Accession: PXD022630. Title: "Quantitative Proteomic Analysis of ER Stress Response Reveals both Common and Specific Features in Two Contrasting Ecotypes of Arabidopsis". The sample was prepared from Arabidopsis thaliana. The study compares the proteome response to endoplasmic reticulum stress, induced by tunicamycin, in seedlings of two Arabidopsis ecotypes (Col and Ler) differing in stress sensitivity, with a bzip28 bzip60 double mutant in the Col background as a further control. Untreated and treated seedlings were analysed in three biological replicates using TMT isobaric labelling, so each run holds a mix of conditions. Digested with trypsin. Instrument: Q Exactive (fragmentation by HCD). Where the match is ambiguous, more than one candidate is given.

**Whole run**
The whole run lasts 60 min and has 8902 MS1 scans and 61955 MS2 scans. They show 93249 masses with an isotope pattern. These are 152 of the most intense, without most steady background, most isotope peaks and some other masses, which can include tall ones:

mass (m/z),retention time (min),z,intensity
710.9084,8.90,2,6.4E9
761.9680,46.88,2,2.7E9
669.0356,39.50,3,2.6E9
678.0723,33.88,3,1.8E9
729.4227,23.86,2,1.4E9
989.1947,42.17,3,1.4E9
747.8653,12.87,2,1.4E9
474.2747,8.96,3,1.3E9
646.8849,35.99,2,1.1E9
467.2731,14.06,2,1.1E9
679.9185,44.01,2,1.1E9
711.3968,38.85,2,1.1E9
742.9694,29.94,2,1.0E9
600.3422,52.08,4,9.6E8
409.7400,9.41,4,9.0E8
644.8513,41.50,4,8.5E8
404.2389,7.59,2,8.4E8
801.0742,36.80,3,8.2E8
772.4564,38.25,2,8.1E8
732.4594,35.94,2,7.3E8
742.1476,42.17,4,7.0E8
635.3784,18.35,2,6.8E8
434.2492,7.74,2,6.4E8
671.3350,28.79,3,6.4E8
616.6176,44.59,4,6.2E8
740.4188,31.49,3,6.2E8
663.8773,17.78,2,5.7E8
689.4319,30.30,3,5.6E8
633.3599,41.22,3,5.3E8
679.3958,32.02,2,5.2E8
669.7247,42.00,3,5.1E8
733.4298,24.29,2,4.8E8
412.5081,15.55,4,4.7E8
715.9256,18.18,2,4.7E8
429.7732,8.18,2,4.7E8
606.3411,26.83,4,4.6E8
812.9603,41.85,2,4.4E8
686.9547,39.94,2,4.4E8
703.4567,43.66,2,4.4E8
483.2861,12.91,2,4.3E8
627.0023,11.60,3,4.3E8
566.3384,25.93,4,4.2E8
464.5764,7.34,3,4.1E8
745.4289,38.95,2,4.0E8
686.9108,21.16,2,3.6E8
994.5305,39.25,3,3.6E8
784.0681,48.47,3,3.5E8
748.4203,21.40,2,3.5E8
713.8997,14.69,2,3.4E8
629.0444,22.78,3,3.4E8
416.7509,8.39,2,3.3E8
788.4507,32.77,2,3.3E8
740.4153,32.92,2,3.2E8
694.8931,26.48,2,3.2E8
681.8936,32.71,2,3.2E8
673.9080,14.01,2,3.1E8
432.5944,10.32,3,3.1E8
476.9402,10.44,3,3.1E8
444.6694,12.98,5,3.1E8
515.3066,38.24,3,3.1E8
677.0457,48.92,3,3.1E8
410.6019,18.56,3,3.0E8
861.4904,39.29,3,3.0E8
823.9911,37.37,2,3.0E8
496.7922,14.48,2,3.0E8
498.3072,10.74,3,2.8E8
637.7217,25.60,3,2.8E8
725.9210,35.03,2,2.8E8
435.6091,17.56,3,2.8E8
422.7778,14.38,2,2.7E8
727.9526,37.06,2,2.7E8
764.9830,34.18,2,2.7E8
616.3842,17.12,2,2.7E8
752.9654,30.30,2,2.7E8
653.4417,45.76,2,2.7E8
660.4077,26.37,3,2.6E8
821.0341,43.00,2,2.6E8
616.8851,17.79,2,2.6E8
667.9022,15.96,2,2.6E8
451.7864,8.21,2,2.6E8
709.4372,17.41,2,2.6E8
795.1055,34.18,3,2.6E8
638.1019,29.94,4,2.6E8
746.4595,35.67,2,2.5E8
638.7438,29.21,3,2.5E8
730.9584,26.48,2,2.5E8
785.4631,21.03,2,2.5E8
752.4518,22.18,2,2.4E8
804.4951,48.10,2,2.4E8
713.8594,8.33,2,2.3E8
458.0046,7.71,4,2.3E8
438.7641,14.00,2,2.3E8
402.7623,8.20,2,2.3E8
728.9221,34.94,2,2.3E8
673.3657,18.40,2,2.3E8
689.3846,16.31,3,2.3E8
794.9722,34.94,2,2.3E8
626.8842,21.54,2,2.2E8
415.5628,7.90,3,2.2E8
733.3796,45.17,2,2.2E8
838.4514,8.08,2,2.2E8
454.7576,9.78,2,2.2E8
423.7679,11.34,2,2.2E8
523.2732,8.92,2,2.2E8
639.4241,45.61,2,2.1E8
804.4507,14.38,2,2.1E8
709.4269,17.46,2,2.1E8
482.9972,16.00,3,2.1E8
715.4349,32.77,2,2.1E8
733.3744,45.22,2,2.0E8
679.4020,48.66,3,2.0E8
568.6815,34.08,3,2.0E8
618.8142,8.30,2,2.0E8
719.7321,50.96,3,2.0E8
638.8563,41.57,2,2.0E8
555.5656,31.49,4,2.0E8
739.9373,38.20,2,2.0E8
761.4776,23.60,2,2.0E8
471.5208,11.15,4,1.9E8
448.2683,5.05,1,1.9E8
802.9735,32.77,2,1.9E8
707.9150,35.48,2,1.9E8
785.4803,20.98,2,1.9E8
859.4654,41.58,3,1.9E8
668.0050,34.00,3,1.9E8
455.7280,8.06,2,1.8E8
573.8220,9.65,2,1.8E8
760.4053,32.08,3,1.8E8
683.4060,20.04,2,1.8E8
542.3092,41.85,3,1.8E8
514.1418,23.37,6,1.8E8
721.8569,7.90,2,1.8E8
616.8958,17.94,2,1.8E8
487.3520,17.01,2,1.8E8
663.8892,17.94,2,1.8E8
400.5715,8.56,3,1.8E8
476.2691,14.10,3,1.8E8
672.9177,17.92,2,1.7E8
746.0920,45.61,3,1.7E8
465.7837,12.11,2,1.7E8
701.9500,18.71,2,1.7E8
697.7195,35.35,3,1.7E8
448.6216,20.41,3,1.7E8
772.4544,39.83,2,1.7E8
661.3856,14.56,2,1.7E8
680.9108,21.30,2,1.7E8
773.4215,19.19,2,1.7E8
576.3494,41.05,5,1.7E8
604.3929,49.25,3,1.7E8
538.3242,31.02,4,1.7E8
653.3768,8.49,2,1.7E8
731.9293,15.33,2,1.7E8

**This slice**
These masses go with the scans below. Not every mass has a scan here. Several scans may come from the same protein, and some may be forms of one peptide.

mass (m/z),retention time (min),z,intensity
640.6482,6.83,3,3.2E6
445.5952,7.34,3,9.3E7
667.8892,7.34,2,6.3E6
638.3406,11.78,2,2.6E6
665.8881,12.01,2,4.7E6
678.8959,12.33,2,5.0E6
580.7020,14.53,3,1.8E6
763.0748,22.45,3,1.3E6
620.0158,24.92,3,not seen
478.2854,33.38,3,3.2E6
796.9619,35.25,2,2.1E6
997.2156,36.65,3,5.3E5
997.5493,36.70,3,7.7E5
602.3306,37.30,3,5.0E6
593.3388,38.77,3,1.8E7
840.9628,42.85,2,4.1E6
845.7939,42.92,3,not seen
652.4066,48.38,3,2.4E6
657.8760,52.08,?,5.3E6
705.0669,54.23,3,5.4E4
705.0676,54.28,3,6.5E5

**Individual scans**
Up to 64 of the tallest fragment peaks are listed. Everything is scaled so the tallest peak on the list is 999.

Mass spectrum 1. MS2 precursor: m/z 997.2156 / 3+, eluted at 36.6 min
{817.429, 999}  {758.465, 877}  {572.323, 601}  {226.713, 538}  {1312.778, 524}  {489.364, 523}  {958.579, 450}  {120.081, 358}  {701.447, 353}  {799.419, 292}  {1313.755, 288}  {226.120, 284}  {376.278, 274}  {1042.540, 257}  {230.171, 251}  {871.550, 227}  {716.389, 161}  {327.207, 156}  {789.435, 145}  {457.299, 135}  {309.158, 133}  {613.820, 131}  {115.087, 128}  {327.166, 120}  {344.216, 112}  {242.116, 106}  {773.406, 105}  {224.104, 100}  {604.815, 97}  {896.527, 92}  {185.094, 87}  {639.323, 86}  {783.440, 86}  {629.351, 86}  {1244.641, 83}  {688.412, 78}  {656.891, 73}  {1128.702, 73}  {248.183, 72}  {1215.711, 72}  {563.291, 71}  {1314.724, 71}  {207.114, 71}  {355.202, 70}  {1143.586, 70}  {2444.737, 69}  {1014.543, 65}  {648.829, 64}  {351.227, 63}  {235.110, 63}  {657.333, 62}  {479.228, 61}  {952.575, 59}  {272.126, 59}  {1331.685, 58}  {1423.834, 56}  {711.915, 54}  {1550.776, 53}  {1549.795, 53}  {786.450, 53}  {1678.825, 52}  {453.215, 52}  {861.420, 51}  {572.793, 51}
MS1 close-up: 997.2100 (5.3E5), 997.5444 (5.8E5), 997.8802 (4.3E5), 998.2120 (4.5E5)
Matched peaks: y1 = 376.28, y2 = 489.36, y4 = 701.45, y4(2+) = 351.23, y5 = 758.47, y6 = 871.55, y7 = 958.58, y9 = 1128.70, y10 = 1215.71, y11 = 1312.78, y11(2+) = 656.89, b1 = 344.22, b2 = 457.30, b3 = 572.32, b4 = 629.35, b5 = 716.39, b6 = 817.43, b8 = 1042.54, b9 = 1143.59, b10 = 1244.64, b11 = 1331.69, b13 = 1549.80, y12-NH3 = 1423.83, y12-H2O(2+) = 711.92, b6-H2O = 799.42, a6 = 789.44, a8 = 1014.54, int. PS = 185.09, int. SF-CO = 207.11, int. PSG-H2O = 224.10, int. PQ = 226.12, int. SF = 235.11, int. PSG = 242.12, int. TPQ-H2O = 309.16, int. TPQ = 327.17, int. PSGI = 355.20, F immonium = 120.08, whole tag = 230.17, b13 isotope = 1550.78
Top candidate: [+229.1629]-NLN[+0.9840]GSTPQTTSFAQPSGISLGPDLK[+229.1629] (near certain)
Protein: Protein SUPPRESSOR OF QUENCHING 1, chloroplastic (SOQ1, Q8VZ10)

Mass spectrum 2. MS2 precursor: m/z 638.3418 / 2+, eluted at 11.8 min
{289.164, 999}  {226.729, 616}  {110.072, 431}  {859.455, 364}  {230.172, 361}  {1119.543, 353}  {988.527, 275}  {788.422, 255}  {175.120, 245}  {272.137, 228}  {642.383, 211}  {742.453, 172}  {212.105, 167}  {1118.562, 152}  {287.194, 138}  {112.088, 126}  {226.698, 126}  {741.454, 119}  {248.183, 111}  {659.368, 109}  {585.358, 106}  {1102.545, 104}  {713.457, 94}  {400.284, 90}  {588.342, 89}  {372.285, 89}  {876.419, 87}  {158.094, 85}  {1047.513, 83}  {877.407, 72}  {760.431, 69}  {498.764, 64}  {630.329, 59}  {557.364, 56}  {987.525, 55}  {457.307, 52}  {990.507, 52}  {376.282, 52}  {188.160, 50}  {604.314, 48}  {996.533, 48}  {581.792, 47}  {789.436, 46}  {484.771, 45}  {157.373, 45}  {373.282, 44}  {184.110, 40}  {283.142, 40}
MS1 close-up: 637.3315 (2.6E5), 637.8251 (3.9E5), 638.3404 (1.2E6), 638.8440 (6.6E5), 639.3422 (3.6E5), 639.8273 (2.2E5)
Matched peaks: y1 = 175.12, y2 = 289.16, y8 = 876.42, b1 = 287.19, b2 = 400.28, b3 = 457.31, b4 = 585.36, b5 = 642.38, b6 = 741.45, b8 = 987.53, y1-NH3 = 158.09, y2-NH3 = 272.14, a2 = 372.29, a4 = 557.36, a6 = 713.46, R-NH3 immonium = 112.09, whole tag = 230.17, a2 isotope = 373.28
Top candidate: [+229.1629]-GLGQGVMDNR (near certain)
Protein: Alpha-mannosidase 2 (GMII, Q9LFR0)

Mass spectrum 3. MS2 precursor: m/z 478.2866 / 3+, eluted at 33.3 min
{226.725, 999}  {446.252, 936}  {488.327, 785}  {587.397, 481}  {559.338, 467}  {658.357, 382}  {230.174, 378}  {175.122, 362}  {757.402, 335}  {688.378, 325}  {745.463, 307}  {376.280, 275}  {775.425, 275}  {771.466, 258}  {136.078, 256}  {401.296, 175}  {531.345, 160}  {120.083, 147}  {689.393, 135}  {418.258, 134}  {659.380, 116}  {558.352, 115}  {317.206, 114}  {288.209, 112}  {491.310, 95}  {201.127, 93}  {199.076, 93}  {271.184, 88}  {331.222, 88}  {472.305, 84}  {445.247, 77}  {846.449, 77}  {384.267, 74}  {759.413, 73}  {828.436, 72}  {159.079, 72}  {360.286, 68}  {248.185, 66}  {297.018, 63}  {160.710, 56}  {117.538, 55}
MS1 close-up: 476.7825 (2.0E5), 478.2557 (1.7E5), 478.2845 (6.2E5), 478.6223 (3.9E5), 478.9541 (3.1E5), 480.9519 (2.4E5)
Matched peaks: y1 = 175.12, y2 = 288.21, y3 = 401.30, y4 = 488.33, y5 = 587.40, y7 = 745.46, b1 = 317.21, b2 = 446.25, b3 = 559.34, b4 = 688.38, b5 = 775.43, b6 = 846.45, y2-NH3 = 271.18, y3-NH3 = 384.27, b5-H2O = 757.40, b6-H2O = 828.44, a2 = 418.26, a3 = 531.35, int. SA = 159.08, int. SL = 201.13, whole tag = 230.17, b4 isotope = 689.39
Top candidate: [+229.1629]-SEIESAVSLLR (near certain)
Protein: 2-hydroxyacyl-CoA lyase (HACL, Q9LF46)

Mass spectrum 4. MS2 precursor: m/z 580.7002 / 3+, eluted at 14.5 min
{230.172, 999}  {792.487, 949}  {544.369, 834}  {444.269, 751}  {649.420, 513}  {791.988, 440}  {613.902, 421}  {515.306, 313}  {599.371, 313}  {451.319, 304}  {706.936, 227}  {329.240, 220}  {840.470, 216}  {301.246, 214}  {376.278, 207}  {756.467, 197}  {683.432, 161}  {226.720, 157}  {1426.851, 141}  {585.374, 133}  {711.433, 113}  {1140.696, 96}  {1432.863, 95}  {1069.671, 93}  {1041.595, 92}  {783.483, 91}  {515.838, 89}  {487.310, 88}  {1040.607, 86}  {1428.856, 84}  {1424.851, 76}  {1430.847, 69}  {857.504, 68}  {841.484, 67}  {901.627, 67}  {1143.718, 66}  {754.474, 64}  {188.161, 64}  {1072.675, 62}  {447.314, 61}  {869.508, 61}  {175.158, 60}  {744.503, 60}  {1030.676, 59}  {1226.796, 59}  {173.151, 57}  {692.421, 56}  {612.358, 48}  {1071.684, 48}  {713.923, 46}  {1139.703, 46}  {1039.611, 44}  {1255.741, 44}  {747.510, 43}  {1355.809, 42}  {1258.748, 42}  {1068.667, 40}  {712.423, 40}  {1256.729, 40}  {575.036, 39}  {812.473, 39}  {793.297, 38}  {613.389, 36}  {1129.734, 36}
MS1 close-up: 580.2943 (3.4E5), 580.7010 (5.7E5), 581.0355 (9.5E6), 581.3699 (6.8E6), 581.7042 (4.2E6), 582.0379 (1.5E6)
Matched peaks: y1 = 376.28, y2 = 447.31, y4 = 901.63, y4(2+) = 451.32, y6 = 1129.73, y7 = 1226.80, y7(2+) = 613.90, prec-NH3(3+) = 575.04, whole tag = 230.17
Top candidate: [+229.1629]-GVQPPMPK[+229.1629]AK[+229.1629] (likely)
Protein: a variant or close relative of Protein SUPPRESSOR OF QUENCHING 1, chloroplastic (SOQ1, Q8VZ10), if the peptide is right

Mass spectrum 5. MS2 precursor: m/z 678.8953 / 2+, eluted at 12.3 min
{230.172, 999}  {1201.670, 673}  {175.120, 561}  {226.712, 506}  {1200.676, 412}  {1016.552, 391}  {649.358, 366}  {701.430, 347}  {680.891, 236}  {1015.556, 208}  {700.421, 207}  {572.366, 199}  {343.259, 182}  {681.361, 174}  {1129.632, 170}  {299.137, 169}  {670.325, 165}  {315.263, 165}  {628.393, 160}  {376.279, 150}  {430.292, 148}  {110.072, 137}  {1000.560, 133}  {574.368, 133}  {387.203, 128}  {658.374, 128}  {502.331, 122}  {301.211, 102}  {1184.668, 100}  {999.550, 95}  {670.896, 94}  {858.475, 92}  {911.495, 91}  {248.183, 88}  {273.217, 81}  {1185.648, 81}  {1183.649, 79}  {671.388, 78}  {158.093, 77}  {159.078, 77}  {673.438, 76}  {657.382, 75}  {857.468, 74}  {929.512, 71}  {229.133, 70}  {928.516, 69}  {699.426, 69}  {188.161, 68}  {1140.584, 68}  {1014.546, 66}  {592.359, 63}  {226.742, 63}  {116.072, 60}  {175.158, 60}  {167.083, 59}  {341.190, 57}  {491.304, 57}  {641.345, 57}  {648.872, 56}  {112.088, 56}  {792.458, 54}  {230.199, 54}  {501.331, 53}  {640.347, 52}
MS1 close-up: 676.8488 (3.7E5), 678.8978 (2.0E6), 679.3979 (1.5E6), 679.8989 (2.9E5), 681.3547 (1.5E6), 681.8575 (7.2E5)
Matched peaks: y1 = 175.12, y6 = 657.38, y10 = 1014.55, b1 = 343.26, b2 = 430.29, b3 = 501.33, b4 = 572.37, b5 = 700.42, y1-NH3 = 158.09, y2-NH3 = 229.13, y6-NH3 = 640.35, a1 = 315.26, R-NH3 immonium = 112.09, whole tag = 230.17
Top candidate: [+229.1629]-LSAAQPSNIAR (very likely)
Protein: SNW/SKI-interacting protein (SKIP, O80653)

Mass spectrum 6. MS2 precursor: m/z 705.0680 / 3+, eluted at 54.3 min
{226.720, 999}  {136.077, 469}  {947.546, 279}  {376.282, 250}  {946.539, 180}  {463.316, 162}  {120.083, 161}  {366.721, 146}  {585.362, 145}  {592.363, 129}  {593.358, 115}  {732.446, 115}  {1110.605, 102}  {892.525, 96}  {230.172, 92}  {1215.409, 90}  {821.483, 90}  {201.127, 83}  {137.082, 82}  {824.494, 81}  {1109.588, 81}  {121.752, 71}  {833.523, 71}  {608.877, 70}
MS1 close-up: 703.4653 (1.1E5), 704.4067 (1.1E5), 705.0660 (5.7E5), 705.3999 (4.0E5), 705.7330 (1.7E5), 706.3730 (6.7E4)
Matched peaks: y1 = 376.28, y2 = 463.32, y3 = 592.36, b3 = 585.36, b4 = 732.45, b6 = 946.54, b7 = 1109.59, F immonium = 120.08, Y immonium = 136.08, whole tag = 230.17, Y immonium isotope = 137.08, b7 isotope = 1110.61
Top candidate: [+229.1629]-VQQFVDYIADLESK[+229.1629] (near certain)
Protein: Protein SUPPRESSOR OF QUENCHING 1, chloroplastic (SOQ1, Q8VZ10)

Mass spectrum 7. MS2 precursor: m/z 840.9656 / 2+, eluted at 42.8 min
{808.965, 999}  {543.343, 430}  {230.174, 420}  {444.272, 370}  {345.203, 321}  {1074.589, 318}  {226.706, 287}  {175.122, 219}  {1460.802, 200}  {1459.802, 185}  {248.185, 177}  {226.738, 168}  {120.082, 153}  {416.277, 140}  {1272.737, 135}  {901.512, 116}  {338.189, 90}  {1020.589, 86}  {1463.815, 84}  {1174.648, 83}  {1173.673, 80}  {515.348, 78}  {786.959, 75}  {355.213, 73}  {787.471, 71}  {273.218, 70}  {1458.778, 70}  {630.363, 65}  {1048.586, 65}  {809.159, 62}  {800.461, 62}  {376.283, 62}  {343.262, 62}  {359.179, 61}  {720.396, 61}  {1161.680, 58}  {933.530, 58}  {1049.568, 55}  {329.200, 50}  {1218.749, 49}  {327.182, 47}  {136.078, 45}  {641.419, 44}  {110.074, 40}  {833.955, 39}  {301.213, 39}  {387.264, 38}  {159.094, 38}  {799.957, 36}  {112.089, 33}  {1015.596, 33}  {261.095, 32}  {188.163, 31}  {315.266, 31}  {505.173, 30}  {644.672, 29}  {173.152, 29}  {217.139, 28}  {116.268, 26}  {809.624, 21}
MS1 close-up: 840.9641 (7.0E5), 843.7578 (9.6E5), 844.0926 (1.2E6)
Matched peaks: y1 = 175.12, b1 = 345.20, b2 = 444.27, b3 = 543.34, b5 = 787.47, b6 = 901.51, b7 = 1048.59, b8 = 1161.68, y3-CH4SO = 355.21, y9-CH4SO = 1074.59, y10-CH4SO = 1173.67, y11-CH4SO = 1272.74, a2 = 416.28, a3 = 515.35, a7 = 1020.59, prec-CH4SO(2+) = 808.97, int. PFN = 359.18, R-NH3 immonium = 112.09, F immonium = 120.08, whole tag = 230.17
Top candidate: [+229.1629]-DVVPFNFLTPM[+15.9949]R (near certain)
Protein: 2-hydroxyacyl-CoA lyase (HACL, Q9LF46)

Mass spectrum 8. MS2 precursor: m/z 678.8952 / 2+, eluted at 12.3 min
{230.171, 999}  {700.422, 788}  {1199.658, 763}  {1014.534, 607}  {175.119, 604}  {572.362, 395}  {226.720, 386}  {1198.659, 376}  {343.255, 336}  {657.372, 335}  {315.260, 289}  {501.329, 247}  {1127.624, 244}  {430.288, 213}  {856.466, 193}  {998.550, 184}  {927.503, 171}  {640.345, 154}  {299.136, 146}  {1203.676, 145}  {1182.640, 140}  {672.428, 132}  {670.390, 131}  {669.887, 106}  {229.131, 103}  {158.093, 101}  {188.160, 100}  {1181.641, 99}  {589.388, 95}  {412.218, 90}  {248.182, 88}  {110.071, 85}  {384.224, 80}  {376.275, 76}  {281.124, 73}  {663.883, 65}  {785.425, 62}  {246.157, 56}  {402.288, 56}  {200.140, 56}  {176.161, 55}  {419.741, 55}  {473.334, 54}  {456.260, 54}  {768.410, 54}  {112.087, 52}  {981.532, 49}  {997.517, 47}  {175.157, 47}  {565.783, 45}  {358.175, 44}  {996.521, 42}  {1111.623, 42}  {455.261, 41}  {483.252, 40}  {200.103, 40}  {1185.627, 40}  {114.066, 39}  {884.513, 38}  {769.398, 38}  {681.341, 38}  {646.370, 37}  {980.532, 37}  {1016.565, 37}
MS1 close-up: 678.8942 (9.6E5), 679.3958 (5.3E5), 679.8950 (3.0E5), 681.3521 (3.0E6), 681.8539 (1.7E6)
The same precursor as scan 5 and at about the same time. The peaks in common include scan 5's b1, b2, b3, b4, b5, y1, y6 and y10.
Matched peaks: y1 = 175.12, y2 = 246.16, y6 = 657.37, y7 = 785.43, y8 = 856.47, y9 = 927.50, y10 = 1014.53, b1 = 343.26, b2 = 430.29, b3 = 501.33, b4 = 572.36, b5 = 700.42, b7 = 884.51, b8 = 998.55, y1-NH3 = 158.09, y2-NH3 = 229.13, y4-NH3 = 456.26, y6-NH3 = 640.35, y7-NH3 = 768.41, y10-H2O = 996.52, y10-NH3 = 997.52, b8-H2O = 980.53, b8-NH3 = 981.53, a1 = 315.26, a2 = 402.29, a3 = 473.33, a5 = 672.43, prec-H2O(2+) = 669.89, int. AQ = 200.10, int. PSN-H2O = 281.12, int. PSN = 299.14, int. SAAQ = 358.18, int. PSNI = 412.22, int. PSNIA = 483.25, R-NH3 immonium = 112.09, whole tag = 230.17, prec-H2O(2+) isotope = 670.39
Top candidate: [+229.1629]-LSAAQPSNIAR (very likely)
Protein: SNW/SKI-interacting protein (SKIP, O80653)

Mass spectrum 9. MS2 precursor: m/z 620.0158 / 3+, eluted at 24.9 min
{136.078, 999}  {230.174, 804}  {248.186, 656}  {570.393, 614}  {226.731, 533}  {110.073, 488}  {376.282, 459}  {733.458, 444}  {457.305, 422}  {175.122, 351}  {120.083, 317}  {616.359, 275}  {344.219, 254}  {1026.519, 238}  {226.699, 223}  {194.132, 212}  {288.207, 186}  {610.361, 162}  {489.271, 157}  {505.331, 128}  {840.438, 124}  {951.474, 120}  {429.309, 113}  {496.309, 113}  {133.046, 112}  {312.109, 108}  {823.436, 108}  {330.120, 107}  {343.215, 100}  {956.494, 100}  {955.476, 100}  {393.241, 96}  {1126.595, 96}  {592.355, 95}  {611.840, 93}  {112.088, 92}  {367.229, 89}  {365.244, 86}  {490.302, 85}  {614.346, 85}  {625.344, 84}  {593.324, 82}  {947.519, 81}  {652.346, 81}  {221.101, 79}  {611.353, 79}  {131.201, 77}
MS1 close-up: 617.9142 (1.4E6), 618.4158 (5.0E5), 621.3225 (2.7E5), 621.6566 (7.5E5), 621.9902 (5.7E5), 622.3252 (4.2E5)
Matched peaks: y1 = 175.12, y2 = 288.21, y4 = 496.31, y5 = 610.36, y7 = 840.44, y8 = 955.48, y9 = 1026.52, b1 = 344.22, b2 = 457.31, b3 = 570.39, b4 = 733.46, y5-NH3 = 593.32, a2 = 429.31, prec-NH3(3+) = 614.35, H immonium = 110.07, R-NH3 immonium = 112.09, Y immonium = 136.08, whole tag = 230.17, y8 isotope = 956.49
Top candidate: [+229.1629]-NLLYVADTENHALR (near certain)
Protein: Protein SUPPRESSOR OF QUENCHING 1, chloroplastic (SOQ1, Q8VZ10)

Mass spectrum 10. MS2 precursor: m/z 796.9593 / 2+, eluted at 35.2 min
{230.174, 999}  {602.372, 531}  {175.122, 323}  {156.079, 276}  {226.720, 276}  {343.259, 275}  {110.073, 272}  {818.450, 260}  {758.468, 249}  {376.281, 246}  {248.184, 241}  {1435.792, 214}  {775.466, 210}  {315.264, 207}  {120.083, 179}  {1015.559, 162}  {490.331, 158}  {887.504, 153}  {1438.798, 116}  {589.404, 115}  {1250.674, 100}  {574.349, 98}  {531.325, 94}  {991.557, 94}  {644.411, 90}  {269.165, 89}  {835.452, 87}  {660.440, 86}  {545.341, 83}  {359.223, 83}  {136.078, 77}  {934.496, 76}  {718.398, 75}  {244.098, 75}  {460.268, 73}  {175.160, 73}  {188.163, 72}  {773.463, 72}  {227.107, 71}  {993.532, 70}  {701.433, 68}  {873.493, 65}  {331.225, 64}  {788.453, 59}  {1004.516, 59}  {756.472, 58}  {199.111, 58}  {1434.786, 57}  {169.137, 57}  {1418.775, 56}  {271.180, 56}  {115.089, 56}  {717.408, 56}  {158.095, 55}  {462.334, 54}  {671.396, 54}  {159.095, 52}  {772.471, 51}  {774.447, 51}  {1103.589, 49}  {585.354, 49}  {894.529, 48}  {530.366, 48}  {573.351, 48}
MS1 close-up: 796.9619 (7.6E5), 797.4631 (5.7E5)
Matched peaks: y1 = 175.12, y5 = 602.37, y6 = 717.41, y7 = 818.45, y9 = 1004.52, y10 = 1103.59, y11 = 1250.67, b1 = 343.26, b2 = 490.33, b3 = 589.40, b4 = 660.44, b5 = 775.47, b7 = 991.56, y1-NH3 = 158.10, y2-NH3 = 271.18, a1 = 315.26, a2 = 462.33, prec-NH3(2+) = 788.45, F immonium = 120.08, whole tag = 230.17
Top candidate: [+229.1629]-LFVADTN[+0.9840]NSLIR (near certain)
Protein: Protein SUPPRESSOR OF QUENCHING 1, chloroplastic (SOQ1, Q8VZ10)

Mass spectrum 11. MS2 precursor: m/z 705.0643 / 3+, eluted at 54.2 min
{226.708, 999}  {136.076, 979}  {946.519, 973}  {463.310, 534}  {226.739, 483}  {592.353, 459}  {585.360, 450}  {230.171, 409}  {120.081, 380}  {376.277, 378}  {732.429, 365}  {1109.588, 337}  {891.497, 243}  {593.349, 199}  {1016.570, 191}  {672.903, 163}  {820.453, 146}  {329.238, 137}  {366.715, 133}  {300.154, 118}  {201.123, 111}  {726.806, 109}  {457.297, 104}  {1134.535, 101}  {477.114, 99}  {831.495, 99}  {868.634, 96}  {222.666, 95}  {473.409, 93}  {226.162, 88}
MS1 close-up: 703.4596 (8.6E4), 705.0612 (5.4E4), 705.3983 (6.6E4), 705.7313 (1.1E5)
The same precursor as scan 6 and at about the same time. Recurring here: scan 6's b3, b4, b6, b7, y1, y2 and y3.
Matched peaks: y1 = 376.28, y2 = 463.31, y3 = 592.35, y5 = 820.45, y6 = 891.50, b1 = 329.24, b2 = 457.30, b3 = 585.36, b4 = 732.43, b5 = 831.50, b6 = 946.52, b7 = 1109.59, int. IAD = 300.15, F immonium = 120.08, Y immonium = 136.08, whole tag = 230.17, y3 isotope = 593.35
Top candidate: [+229.1629]-VQQFVDYIADLESK[+229.1629] (near certain)
Protein: Protein SUPPRESSOR OF QUENCHING 1, chloroplastic (SOQ1, Q8VZ10)

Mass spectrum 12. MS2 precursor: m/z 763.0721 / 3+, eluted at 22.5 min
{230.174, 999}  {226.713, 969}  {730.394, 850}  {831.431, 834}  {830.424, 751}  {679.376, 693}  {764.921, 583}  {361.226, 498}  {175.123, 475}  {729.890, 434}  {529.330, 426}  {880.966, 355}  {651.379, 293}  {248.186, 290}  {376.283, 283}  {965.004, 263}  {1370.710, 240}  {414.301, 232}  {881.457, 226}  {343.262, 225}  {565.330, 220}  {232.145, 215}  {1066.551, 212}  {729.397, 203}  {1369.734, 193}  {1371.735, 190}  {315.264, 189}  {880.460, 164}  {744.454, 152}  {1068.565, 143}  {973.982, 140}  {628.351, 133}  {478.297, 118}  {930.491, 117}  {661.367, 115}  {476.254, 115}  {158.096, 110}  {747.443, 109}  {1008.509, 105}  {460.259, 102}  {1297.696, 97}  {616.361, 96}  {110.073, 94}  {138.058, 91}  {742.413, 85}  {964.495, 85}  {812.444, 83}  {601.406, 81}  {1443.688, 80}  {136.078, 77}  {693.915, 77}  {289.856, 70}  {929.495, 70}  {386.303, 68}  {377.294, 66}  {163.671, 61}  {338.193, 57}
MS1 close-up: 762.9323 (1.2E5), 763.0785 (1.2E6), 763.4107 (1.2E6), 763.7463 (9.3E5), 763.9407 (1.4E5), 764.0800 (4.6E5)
Matched peaks: y1 = 175.12, y3 = 361.23, y4 = 476.25, y7 = 830.42, b1 = 343.26, b2 = 414.30, b3 = 529.33, b4 = 616.36, b12(2+) = 729.40, y1-NH3 = 158.10, y18-NH3(2+) = 964.50, b6-H2O = 812.44, a1 = 315.26, a2 = 386.30, whole tag = 230.17
Top candidate: [+229.1629]-LAN[+0.9840]SVDVGSLRDPQEDSVR (near certain)
Protein: Cytochrome b-c1 complex subunit Rieske-1, mitochondrial (UCR1-1, Q94JS0) (or a close relative)

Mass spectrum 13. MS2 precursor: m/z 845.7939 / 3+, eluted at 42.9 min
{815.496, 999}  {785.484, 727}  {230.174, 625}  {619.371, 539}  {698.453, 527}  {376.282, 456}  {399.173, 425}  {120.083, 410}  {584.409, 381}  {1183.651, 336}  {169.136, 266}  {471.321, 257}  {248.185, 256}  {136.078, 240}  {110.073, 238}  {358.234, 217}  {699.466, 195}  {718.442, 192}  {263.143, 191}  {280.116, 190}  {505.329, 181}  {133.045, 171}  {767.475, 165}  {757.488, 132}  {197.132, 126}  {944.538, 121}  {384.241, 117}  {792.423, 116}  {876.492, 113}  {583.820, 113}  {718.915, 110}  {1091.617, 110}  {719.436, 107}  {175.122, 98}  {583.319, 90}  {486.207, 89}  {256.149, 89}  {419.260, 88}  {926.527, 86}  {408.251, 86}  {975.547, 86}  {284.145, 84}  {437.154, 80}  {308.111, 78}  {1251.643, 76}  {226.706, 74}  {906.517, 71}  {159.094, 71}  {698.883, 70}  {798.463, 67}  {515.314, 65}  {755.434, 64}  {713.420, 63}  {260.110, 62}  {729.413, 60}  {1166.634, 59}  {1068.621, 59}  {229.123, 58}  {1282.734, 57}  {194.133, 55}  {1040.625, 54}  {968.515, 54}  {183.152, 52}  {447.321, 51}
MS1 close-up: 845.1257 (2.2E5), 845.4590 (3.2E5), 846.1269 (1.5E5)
Matched peaks: y1 = 376.28, y2 = 505.33, y3 = 619.37, y4 = 718.44, y5 = 815.50, y5(2+) = 408.25, y6 = 944.54, y7 = 1091.62, y8 = 1251.64, b1 = 358.23, b2 = 471.32, b3 = 584.41, b4 = 698.45, b5 = 785.48, b7 = 1068.62, b8 = 1183.65, y5-NH3 = 798.46, y6-H2O = 926.53, b5-H2O = 767.48, b8-NH3 = 1166.63, a5 = 757.49, a7 = 1040.63, int. PV-CO = 169.14, int. PV = 197.13, int. PW-CO = 256.15, int. VC[+57.0215] = 260.11, int. C[+57.0215]F-CO = 280.12, int. PW = 284.15, int. C[+57.0215]F = 308.11, int. PWD = 399.17, int. C[+57.0215]FE = 437.15, int. SPWD = 486.21, F immonium = 120.08, C(cam) immonium = 133.05, W immonium = 159.09, whole tag = 230.17, b4 isotope = 699.47, y4 isotope = 719.44
Top candidate: [+229.1629]-QLLNSPWDVC[+57.0215]FEPVNEK[+229.1629] isolated at M+2 (near certain)
Protein: Protein SUPPRESSOR OF QUENCHING 1, chloroplastic (SOQ1, Q8VZ10)

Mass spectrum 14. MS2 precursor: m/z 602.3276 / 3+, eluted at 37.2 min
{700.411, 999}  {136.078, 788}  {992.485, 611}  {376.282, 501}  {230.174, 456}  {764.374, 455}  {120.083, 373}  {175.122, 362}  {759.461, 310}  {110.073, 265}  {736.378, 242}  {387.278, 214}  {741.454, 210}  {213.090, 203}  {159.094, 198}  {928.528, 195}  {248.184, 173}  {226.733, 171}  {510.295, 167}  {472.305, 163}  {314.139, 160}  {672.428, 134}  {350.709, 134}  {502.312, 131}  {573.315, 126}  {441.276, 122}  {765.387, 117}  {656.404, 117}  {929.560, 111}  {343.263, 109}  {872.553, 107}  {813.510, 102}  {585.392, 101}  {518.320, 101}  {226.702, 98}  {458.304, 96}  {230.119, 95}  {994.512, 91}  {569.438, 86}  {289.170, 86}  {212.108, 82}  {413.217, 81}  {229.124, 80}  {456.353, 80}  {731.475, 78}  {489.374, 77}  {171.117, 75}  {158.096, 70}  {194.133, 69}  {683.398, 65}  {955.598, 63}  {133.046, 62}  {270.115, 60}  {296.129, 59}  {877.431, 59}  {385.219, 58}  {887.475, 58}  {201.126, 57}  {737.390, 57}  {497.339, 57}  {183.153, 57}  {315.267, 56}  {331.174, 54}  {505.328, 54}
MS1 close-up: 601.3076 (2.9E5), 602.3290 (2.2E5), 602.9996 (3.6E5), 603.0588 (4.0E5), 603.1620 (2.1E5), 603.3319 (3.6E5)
Matched peaks: y1 = 175.12, y3 = 387.28, y4 = 502.31, y6 = 700.41, y6(2+) = 350.71, y7 = 813.51, y8 = 928.53, b3 = 441.28, b5 = 764.37, b7 = 992.49, y1-NH3 = 158.10, a5 = 736.38, int. LD-CO = 201.13, int. LD = 229.12, int. PTD-H2O = 296.13, int. PTD = 314.14, int. PTDV = 413.22, C(cam) immonium = 133.05, Y immonium = 136.08, whole tag = 230.17, a5 isotope = 737.39, b5 isotope = 765.39
Top candidate: [+229.1629]-PGGC[+57.0215]YLDIPTDVLR (near certain)
Protein: 2-hydroxyacyl-CoA lyase (HACL, Q9LF46)

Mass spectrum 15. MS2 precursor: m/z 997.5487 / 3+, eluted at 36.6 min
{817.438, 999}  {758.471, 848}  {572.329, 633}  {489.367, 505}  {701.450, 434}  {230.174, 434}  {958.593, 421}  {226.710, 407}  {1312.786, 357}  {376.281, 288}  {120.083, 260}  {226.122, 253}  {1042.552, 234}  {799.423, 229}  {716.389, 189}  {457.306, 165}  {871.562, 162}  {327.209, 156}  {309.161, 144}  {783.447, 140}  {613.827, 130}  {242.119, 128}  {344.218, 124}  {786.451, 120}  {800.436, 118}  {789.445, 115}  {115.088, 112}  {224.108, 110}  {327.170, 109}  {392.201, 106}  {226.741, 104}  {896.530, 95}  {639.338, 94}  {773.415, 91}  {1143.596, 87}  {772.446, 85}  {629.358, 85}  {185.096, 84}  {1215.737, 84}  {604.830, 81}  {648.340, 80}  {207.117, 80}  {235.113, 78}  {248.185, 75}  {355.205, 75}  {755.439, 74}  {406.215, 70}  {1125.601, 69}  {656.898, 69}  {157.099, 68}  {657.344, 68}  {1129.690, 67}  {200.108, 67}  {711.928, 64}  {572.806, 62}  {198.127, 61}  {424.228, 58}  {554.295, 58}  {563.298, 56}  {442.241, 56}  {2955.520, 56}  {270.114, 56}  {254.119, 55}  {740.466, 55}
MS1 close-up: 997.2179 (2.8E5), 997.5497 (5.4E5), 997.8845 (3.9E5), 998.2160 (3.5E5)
Matched peaks: y1 = 376.28, y2 = 489.37, y4 = 701.45, y5 = 758.47, y6 = 871.56, y7 = 958.59, y10 = 1215.74, y11 = 1312.79, y11(2+) = 656.90, b1 = 344.22, b2 = 457.31, b3 = 572.33, b4 = 629.36, b5 = 716.39, b6 = 817.44, b8 = 1042.55, b9 = 1143.60, y5-H2O = 740.47, y12-H2O(2+) = 711.93, b6-H2O = 799.42, b9-H2O = 1125.60, a6 = 789.45, int. PS-CO = 157.10, int. PS = 185.10, int. PQ-CO = 198.13, int. AQ = 200.11, int. SF-CO = 207.12, int. PSG-H2O = 224.11, int. PQ = 226.12, int. SF = 235.11, int. PSG = 242.12, int. GPD = 270.11, int. TPQ-H2O = 309.16, int. TPQ = 327.17, int. PSGI = 355.21, int. PSGIS = 442.24, F immonium = 120.08, whole tag = 230.17, b6-H2O isotope = 800.44
Top candidate: [+229.1629]-NLN[+0.9840]GSTPQTTSFAQPSGISLGPDLK[+229.1629] isolated at M+1 (very likely)
Protein: Protein SUPPRESSOR OF QUENCHING 1, chloroplastic (SOQ1, Q8VZ10)

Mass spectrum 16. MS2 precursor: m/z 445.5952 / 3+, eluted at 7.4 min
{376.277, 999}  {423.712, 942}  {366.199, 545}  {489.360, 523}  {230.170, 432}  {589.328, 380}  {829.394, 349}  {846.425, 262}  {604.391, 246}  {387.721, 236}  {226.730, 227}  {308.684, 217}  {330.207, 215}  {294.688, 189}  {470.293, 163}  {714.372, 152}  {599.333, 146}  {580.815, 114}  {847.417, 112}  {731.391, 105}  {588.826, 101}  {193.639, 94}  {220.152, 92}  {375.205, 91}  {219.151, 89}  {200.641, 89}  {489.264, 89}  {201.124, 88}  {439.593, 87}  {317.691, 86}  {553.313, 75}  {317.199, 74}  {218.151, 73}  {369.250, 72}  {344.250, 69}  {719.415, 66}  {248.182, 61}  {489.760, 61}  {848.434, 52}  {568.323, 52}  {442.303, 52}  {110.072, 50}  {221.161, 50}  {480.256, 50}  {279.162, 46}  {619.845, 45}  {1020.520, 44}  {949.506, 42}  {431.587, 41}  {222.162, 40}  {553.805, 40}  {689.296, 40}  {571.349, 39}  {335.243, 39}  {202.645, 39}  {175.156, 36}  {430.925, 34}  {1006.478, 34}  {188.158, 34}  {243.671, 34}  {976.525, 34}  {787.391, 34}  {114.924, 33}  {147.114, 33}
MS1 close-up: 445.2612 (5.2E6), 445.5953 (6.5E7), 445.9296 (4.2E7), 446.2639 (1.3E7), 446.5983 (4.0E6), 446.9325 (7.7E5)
Matched peaks: y1 = 376.28, y2 = 489.36, y3 = 604.39, y4 = 719.42, y6 = 949.51, b1(2+) = 193.64, b3(2+) = 308.68, b4 = 731.39, b4(2+) = 366.20, b5 = 846.43, b5(2+) = 423.71, b6(2+) = 480.26, b2-NH3 = 470.29, b3-NH3 = 599.33, b4-NH3 = 714.37, b5-NH3 = 829.39, prec-H2O(3+) = 439.59, whole tag = 230.17, b5 isotope = 847.42, b5 2nd isotope = 848.43
Top candidate: [+229.1629]-RTEDDIK[+229.1629] (very likely)
Protein: Cytochrome b-c1 complex subunit Rieske-1, mitochondrial (UCR1-1, Q94JS0) (or a close relative)

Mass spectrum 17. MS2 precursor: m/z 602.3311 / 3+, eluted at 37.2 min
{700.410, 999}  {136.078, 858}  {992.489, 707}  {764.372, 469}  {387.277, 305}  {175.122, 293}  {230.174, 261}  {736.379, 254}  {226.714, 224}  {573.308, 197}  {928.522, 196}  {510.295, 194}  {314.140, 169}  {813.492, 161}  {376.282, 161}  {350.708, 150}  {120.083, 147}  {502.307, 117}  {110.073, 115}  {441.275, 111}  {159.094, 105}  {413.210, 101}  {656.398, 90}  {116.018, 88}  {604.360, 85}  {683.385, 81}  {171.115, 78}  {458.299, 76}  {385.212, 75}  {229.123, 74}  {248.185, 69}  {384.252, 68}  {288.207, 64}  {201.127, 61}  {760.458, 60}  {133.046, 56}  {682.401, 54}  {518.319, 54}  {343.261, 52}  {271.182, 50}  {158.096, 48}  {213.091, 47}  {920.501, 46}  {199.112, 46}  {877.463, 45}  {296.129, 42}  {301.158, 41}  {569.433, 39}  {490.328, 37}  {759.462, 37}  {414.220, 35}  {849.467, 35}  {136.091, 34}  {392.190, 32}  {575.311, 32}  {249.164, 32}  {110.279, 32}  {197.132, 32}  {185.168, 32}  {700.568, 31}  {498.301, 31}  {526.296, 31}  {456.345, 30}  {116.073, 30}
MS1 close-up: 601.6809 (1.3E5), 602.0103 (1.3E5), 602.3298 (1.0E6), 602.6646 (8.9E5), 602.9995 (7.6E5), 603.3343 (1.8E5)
The same precursor as scan 14 and at about the same time. Recurring here: scan 14's b7, y1, y3, y4, y6, y6(2+), y7 and y8.
Matched peaks: y1 = 175.12, y2 = 288.21, y3 = 387.28, y4 = 502.31, y6 = 700.41, y6(2+) = 350.71, y7 = 813.49, y8 = 928.52, b2 = 384.25, b3 = 441.28, b5 = 764.37, b6 = 877.46, b7 = 992.49, y1-NH3 = 158.10, y2-NH3 = 271.18, y2-NH3(2+) = 136.09, y6-H2O = 682.40, y6-NH3 = 683.39, a5 = 736.38, a6 = 849.47, int. PT-CO = 171.12, int. PT = 199.11, int. LD-CO = 201.13, int. LD = 229.12, int. PTD-H2O = 296.13, int. PTD = 314.14, int. YLD = 392.19, int. PTDV = 413.21, int. PTDVL = 526.30, C(cam) immonium = 133.05, Y immonium = 136.08, whole tag = 230.17, int. PTDV isotope = 414.22
Top candidate: [+229.1629]-PGGC[+57.0215]YLDIPTDVLR (near certain)
Protein: 2-hydroxyacyl-CoA lyase (HACL, Q9LF46)

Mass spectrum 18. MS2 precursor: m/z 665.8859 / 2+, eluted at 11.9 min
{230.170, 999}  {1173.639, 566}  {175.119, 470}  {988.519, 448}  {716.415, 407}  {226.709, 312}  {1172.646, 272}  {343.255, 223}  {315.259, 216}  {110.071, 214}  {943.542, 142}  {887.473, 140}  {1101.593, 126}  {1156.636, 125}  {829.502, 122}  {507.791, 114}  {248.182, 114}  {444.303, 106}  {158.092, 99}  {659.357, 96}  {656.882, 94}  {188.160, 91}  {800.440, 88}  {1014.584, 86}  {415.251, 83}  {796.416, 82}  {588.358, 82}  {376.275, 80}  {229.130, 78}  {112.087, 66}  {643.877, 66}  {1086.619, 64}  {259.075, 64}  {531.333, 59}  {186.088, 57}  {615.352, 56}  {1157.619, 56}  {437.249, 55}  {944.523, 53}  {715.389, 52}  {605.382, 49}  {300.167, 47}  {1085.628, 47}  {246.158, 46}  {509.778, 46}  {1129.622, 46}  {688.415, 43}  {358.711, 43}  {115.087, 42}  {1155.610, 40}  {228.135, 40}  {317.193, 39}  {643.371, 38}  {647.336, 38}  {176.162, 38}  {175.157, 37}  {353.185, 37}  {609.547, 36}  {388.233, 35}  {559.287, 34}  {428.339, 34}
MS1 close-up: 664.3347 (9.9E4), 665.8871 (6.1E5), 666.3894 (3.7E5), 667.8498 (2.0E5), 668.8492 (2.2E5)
Matched peaks: y1 = 175.12, y2 = 246.16, y3 = 317.19, y4 = 388.23, y6 = 615.35, y8 = 800.44, y9 = 887.47, y10 = 988.52, b1 = 343.26, b2 = 444.30, b3 = 531.33, b4 = 588.36, b5 = 716.42, b6 = 829.50, b7 = 943.54, b8 = 1014.58, b9 = 1085.63, y1-NH3 = 158.09, y2-NH3 = 229.13, y3-NH3 = 300.17, a1 = 315.26, a5 = 688.42, prec-H2O(2+) = 656.88, int. GQ = 186.09, int. LN = 228.14, R-NH3 immonium = 112.09, whole tag = 230.17
Top candidate: [+229.1629]-ITSGQLNAAAR (very likely)
Protein: Vesicle transport v-SNARE 11 (VTI11, Q9SEL6)

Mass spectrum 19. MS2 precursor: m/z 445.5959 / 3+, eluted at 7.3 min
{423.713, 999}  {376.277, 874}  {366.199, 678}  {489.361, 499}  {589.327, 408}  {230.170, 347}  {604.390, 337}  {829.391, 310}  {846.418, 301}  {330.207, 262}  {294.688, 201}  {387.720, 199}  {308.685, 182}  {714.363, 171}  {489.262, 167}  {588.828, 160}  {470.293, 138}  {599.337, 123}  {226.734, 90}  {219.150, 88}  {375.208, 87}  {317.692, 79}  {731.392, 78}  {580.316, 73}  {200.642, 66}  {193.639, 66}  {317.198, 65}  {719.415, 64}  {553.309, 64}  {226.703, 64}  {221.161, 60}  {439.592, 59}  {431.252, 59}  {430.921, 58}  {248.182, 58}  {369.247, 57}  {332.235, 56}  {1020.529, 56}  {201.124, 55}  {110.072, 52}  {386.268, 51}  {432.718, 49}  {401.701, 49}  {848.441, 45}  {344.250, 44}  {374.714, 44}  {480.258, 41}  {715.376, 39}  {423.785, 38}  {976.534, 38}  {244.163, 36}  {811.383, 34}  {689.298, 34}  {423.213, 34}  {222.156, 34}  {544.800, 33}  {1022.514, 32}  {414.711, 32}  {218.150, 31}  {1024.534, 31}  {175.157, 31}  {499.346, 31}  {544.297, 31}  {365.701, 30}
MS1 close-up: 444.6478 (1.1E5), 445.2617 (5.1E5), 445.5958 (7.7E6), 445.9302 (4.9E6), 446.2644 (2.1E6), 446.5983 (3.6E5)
The same precursor as scan 16 and at about the same time. Recurring here: that scan's b4(2+), b5, b5(2+), b6(2+), y1, y2, y3 and y4.
Matched peaks: y1 = 376.28, y2 = 489.36, y3 = 604.39, y4 = 719.42, b1 = 386.27, b1(2+) = 193.64, b2(2+) = 244.16, b3(2+) = 308.69, b4 = 731.39, b4(2+) = 366.20, b5 = 846.42, b5(2+) = 423.71, b6(2+) = 480.26, b2-NH3 = 470.29, b3-NH3 = 599.34, b4-NH3 = 714.36, b5-NH3 = 829.39, b5-H2O(2+) = 414.71, prec-H2O(3+) = 439.59, whole tag = 230.17, b4-NH3 isotope = 715.38
Top candidate: [+229.1629]-RTEDDIK[+229.1629] (very likely)
Protein: Cytochrome b-c1 complex subunit Rieske-1, mitochondrial (UCR1-1, Q94JS0) (or a close relative)

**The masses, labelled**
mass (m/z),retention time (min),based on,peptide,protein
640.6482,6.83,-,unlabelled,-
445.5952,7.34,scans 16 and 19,[+229.1629]-RTEDDIK[+229.1629],UCR1-1 (or a close relative)
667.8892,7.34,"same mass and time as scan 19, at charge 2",[+229.1629]-RTEDDIK[+229.1629],UCR1-1 (or a close relative)
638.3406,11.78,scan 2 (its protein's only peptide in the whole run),[+229.1629]-GLGQGVMDNR,GMII (rests on one peptide)
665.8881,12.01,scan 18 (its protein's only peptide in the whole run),[+229.1629]-ITSGQLNAAAR,VTI11 (rests on one peptide)
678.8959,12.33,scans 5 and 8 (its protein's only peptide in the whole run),[+229.1629]-LSAAQPSNIAR,SKIP (rests on one peptide)
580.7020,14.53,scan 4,[+229.1629]-GVQPPMPK[+229.1629]AK[+229.1629] (uncertain),"a variant or close relative of SOQ1, if the peptide is right"
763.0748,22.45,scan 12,[+229.1629]-LAN[+0.9840]SVDVGSLRDPQEDSVR,UCR1-1 (or a close relative)
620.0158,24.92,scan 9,[+229.1629]-NLLYVADTENHALR,SOQ1
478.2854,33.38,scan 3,[+229.1629]-SEIESAVSLLR,HACL
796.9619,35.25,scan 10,[+229.1629]-LFVADTN[+0.9840]NSLIR,SOQ1
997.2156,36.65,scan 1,[+229.1629]-NLN[+0.9840]GSTPQTTSFAQPSGISLGPDLK[+229.1629],SOQ1
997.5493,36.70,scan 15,[+229.1629]-NLN[+0.9840]GSTPQTTSFAQPSGISLGPDLK[+229.1629] isolated at M+1,SOQ1
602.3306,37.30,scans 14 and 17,[+229.1629]-PGGC[+57.0215]YLDIPTDVLR,HACL
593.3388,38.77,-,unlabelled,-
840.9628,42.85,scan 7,[+229.1629]-DVVPFNFLTPM[+15.9949]R,HACL
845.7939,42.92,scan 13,[+229.1629]-QLLNSPWDVC[+57.0215]FEPVNEK[+229.1629] isolated at M+2,SOQ1
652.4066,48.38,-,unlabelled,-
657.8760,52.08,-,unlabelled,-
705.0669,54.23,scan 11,[+229.1629]-VQQFVDYIADLESK[+229.1629],SOQ1
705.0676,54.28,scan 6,[+229.1629]-VQQFVDYIADLESK[+229.1629],SOQ1

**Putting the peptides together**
- Scans 1, 6, 9, 10, 11, 13 and 15: 5 peptides of Protein SUPPRESSOR OF QUENCHING 1, chloroplastic (SOQ1, Q8VZ10). These scans cover residues 377-390, 635-648, 679-695, 727-751 and 871-882 of its 1055 residues. Scan 4 may belong here too.
- Scans 3, 7, 14 and 17: 3 peptides of 2-hydroxyacyl-CoA lyase (HACL, Q9LF46). These scans cover residues 161-174, 204-214 and 373-384 of its 572 residues.
- Scans 12, 16 and 19: 2 peptides of Cytochrome b-c1 complex subunit Rieske-1, mitochondrial (UCR1-1, Q94JS0). These scans cover residues 177-202 of its 272 residues. Each could also come from a close relative.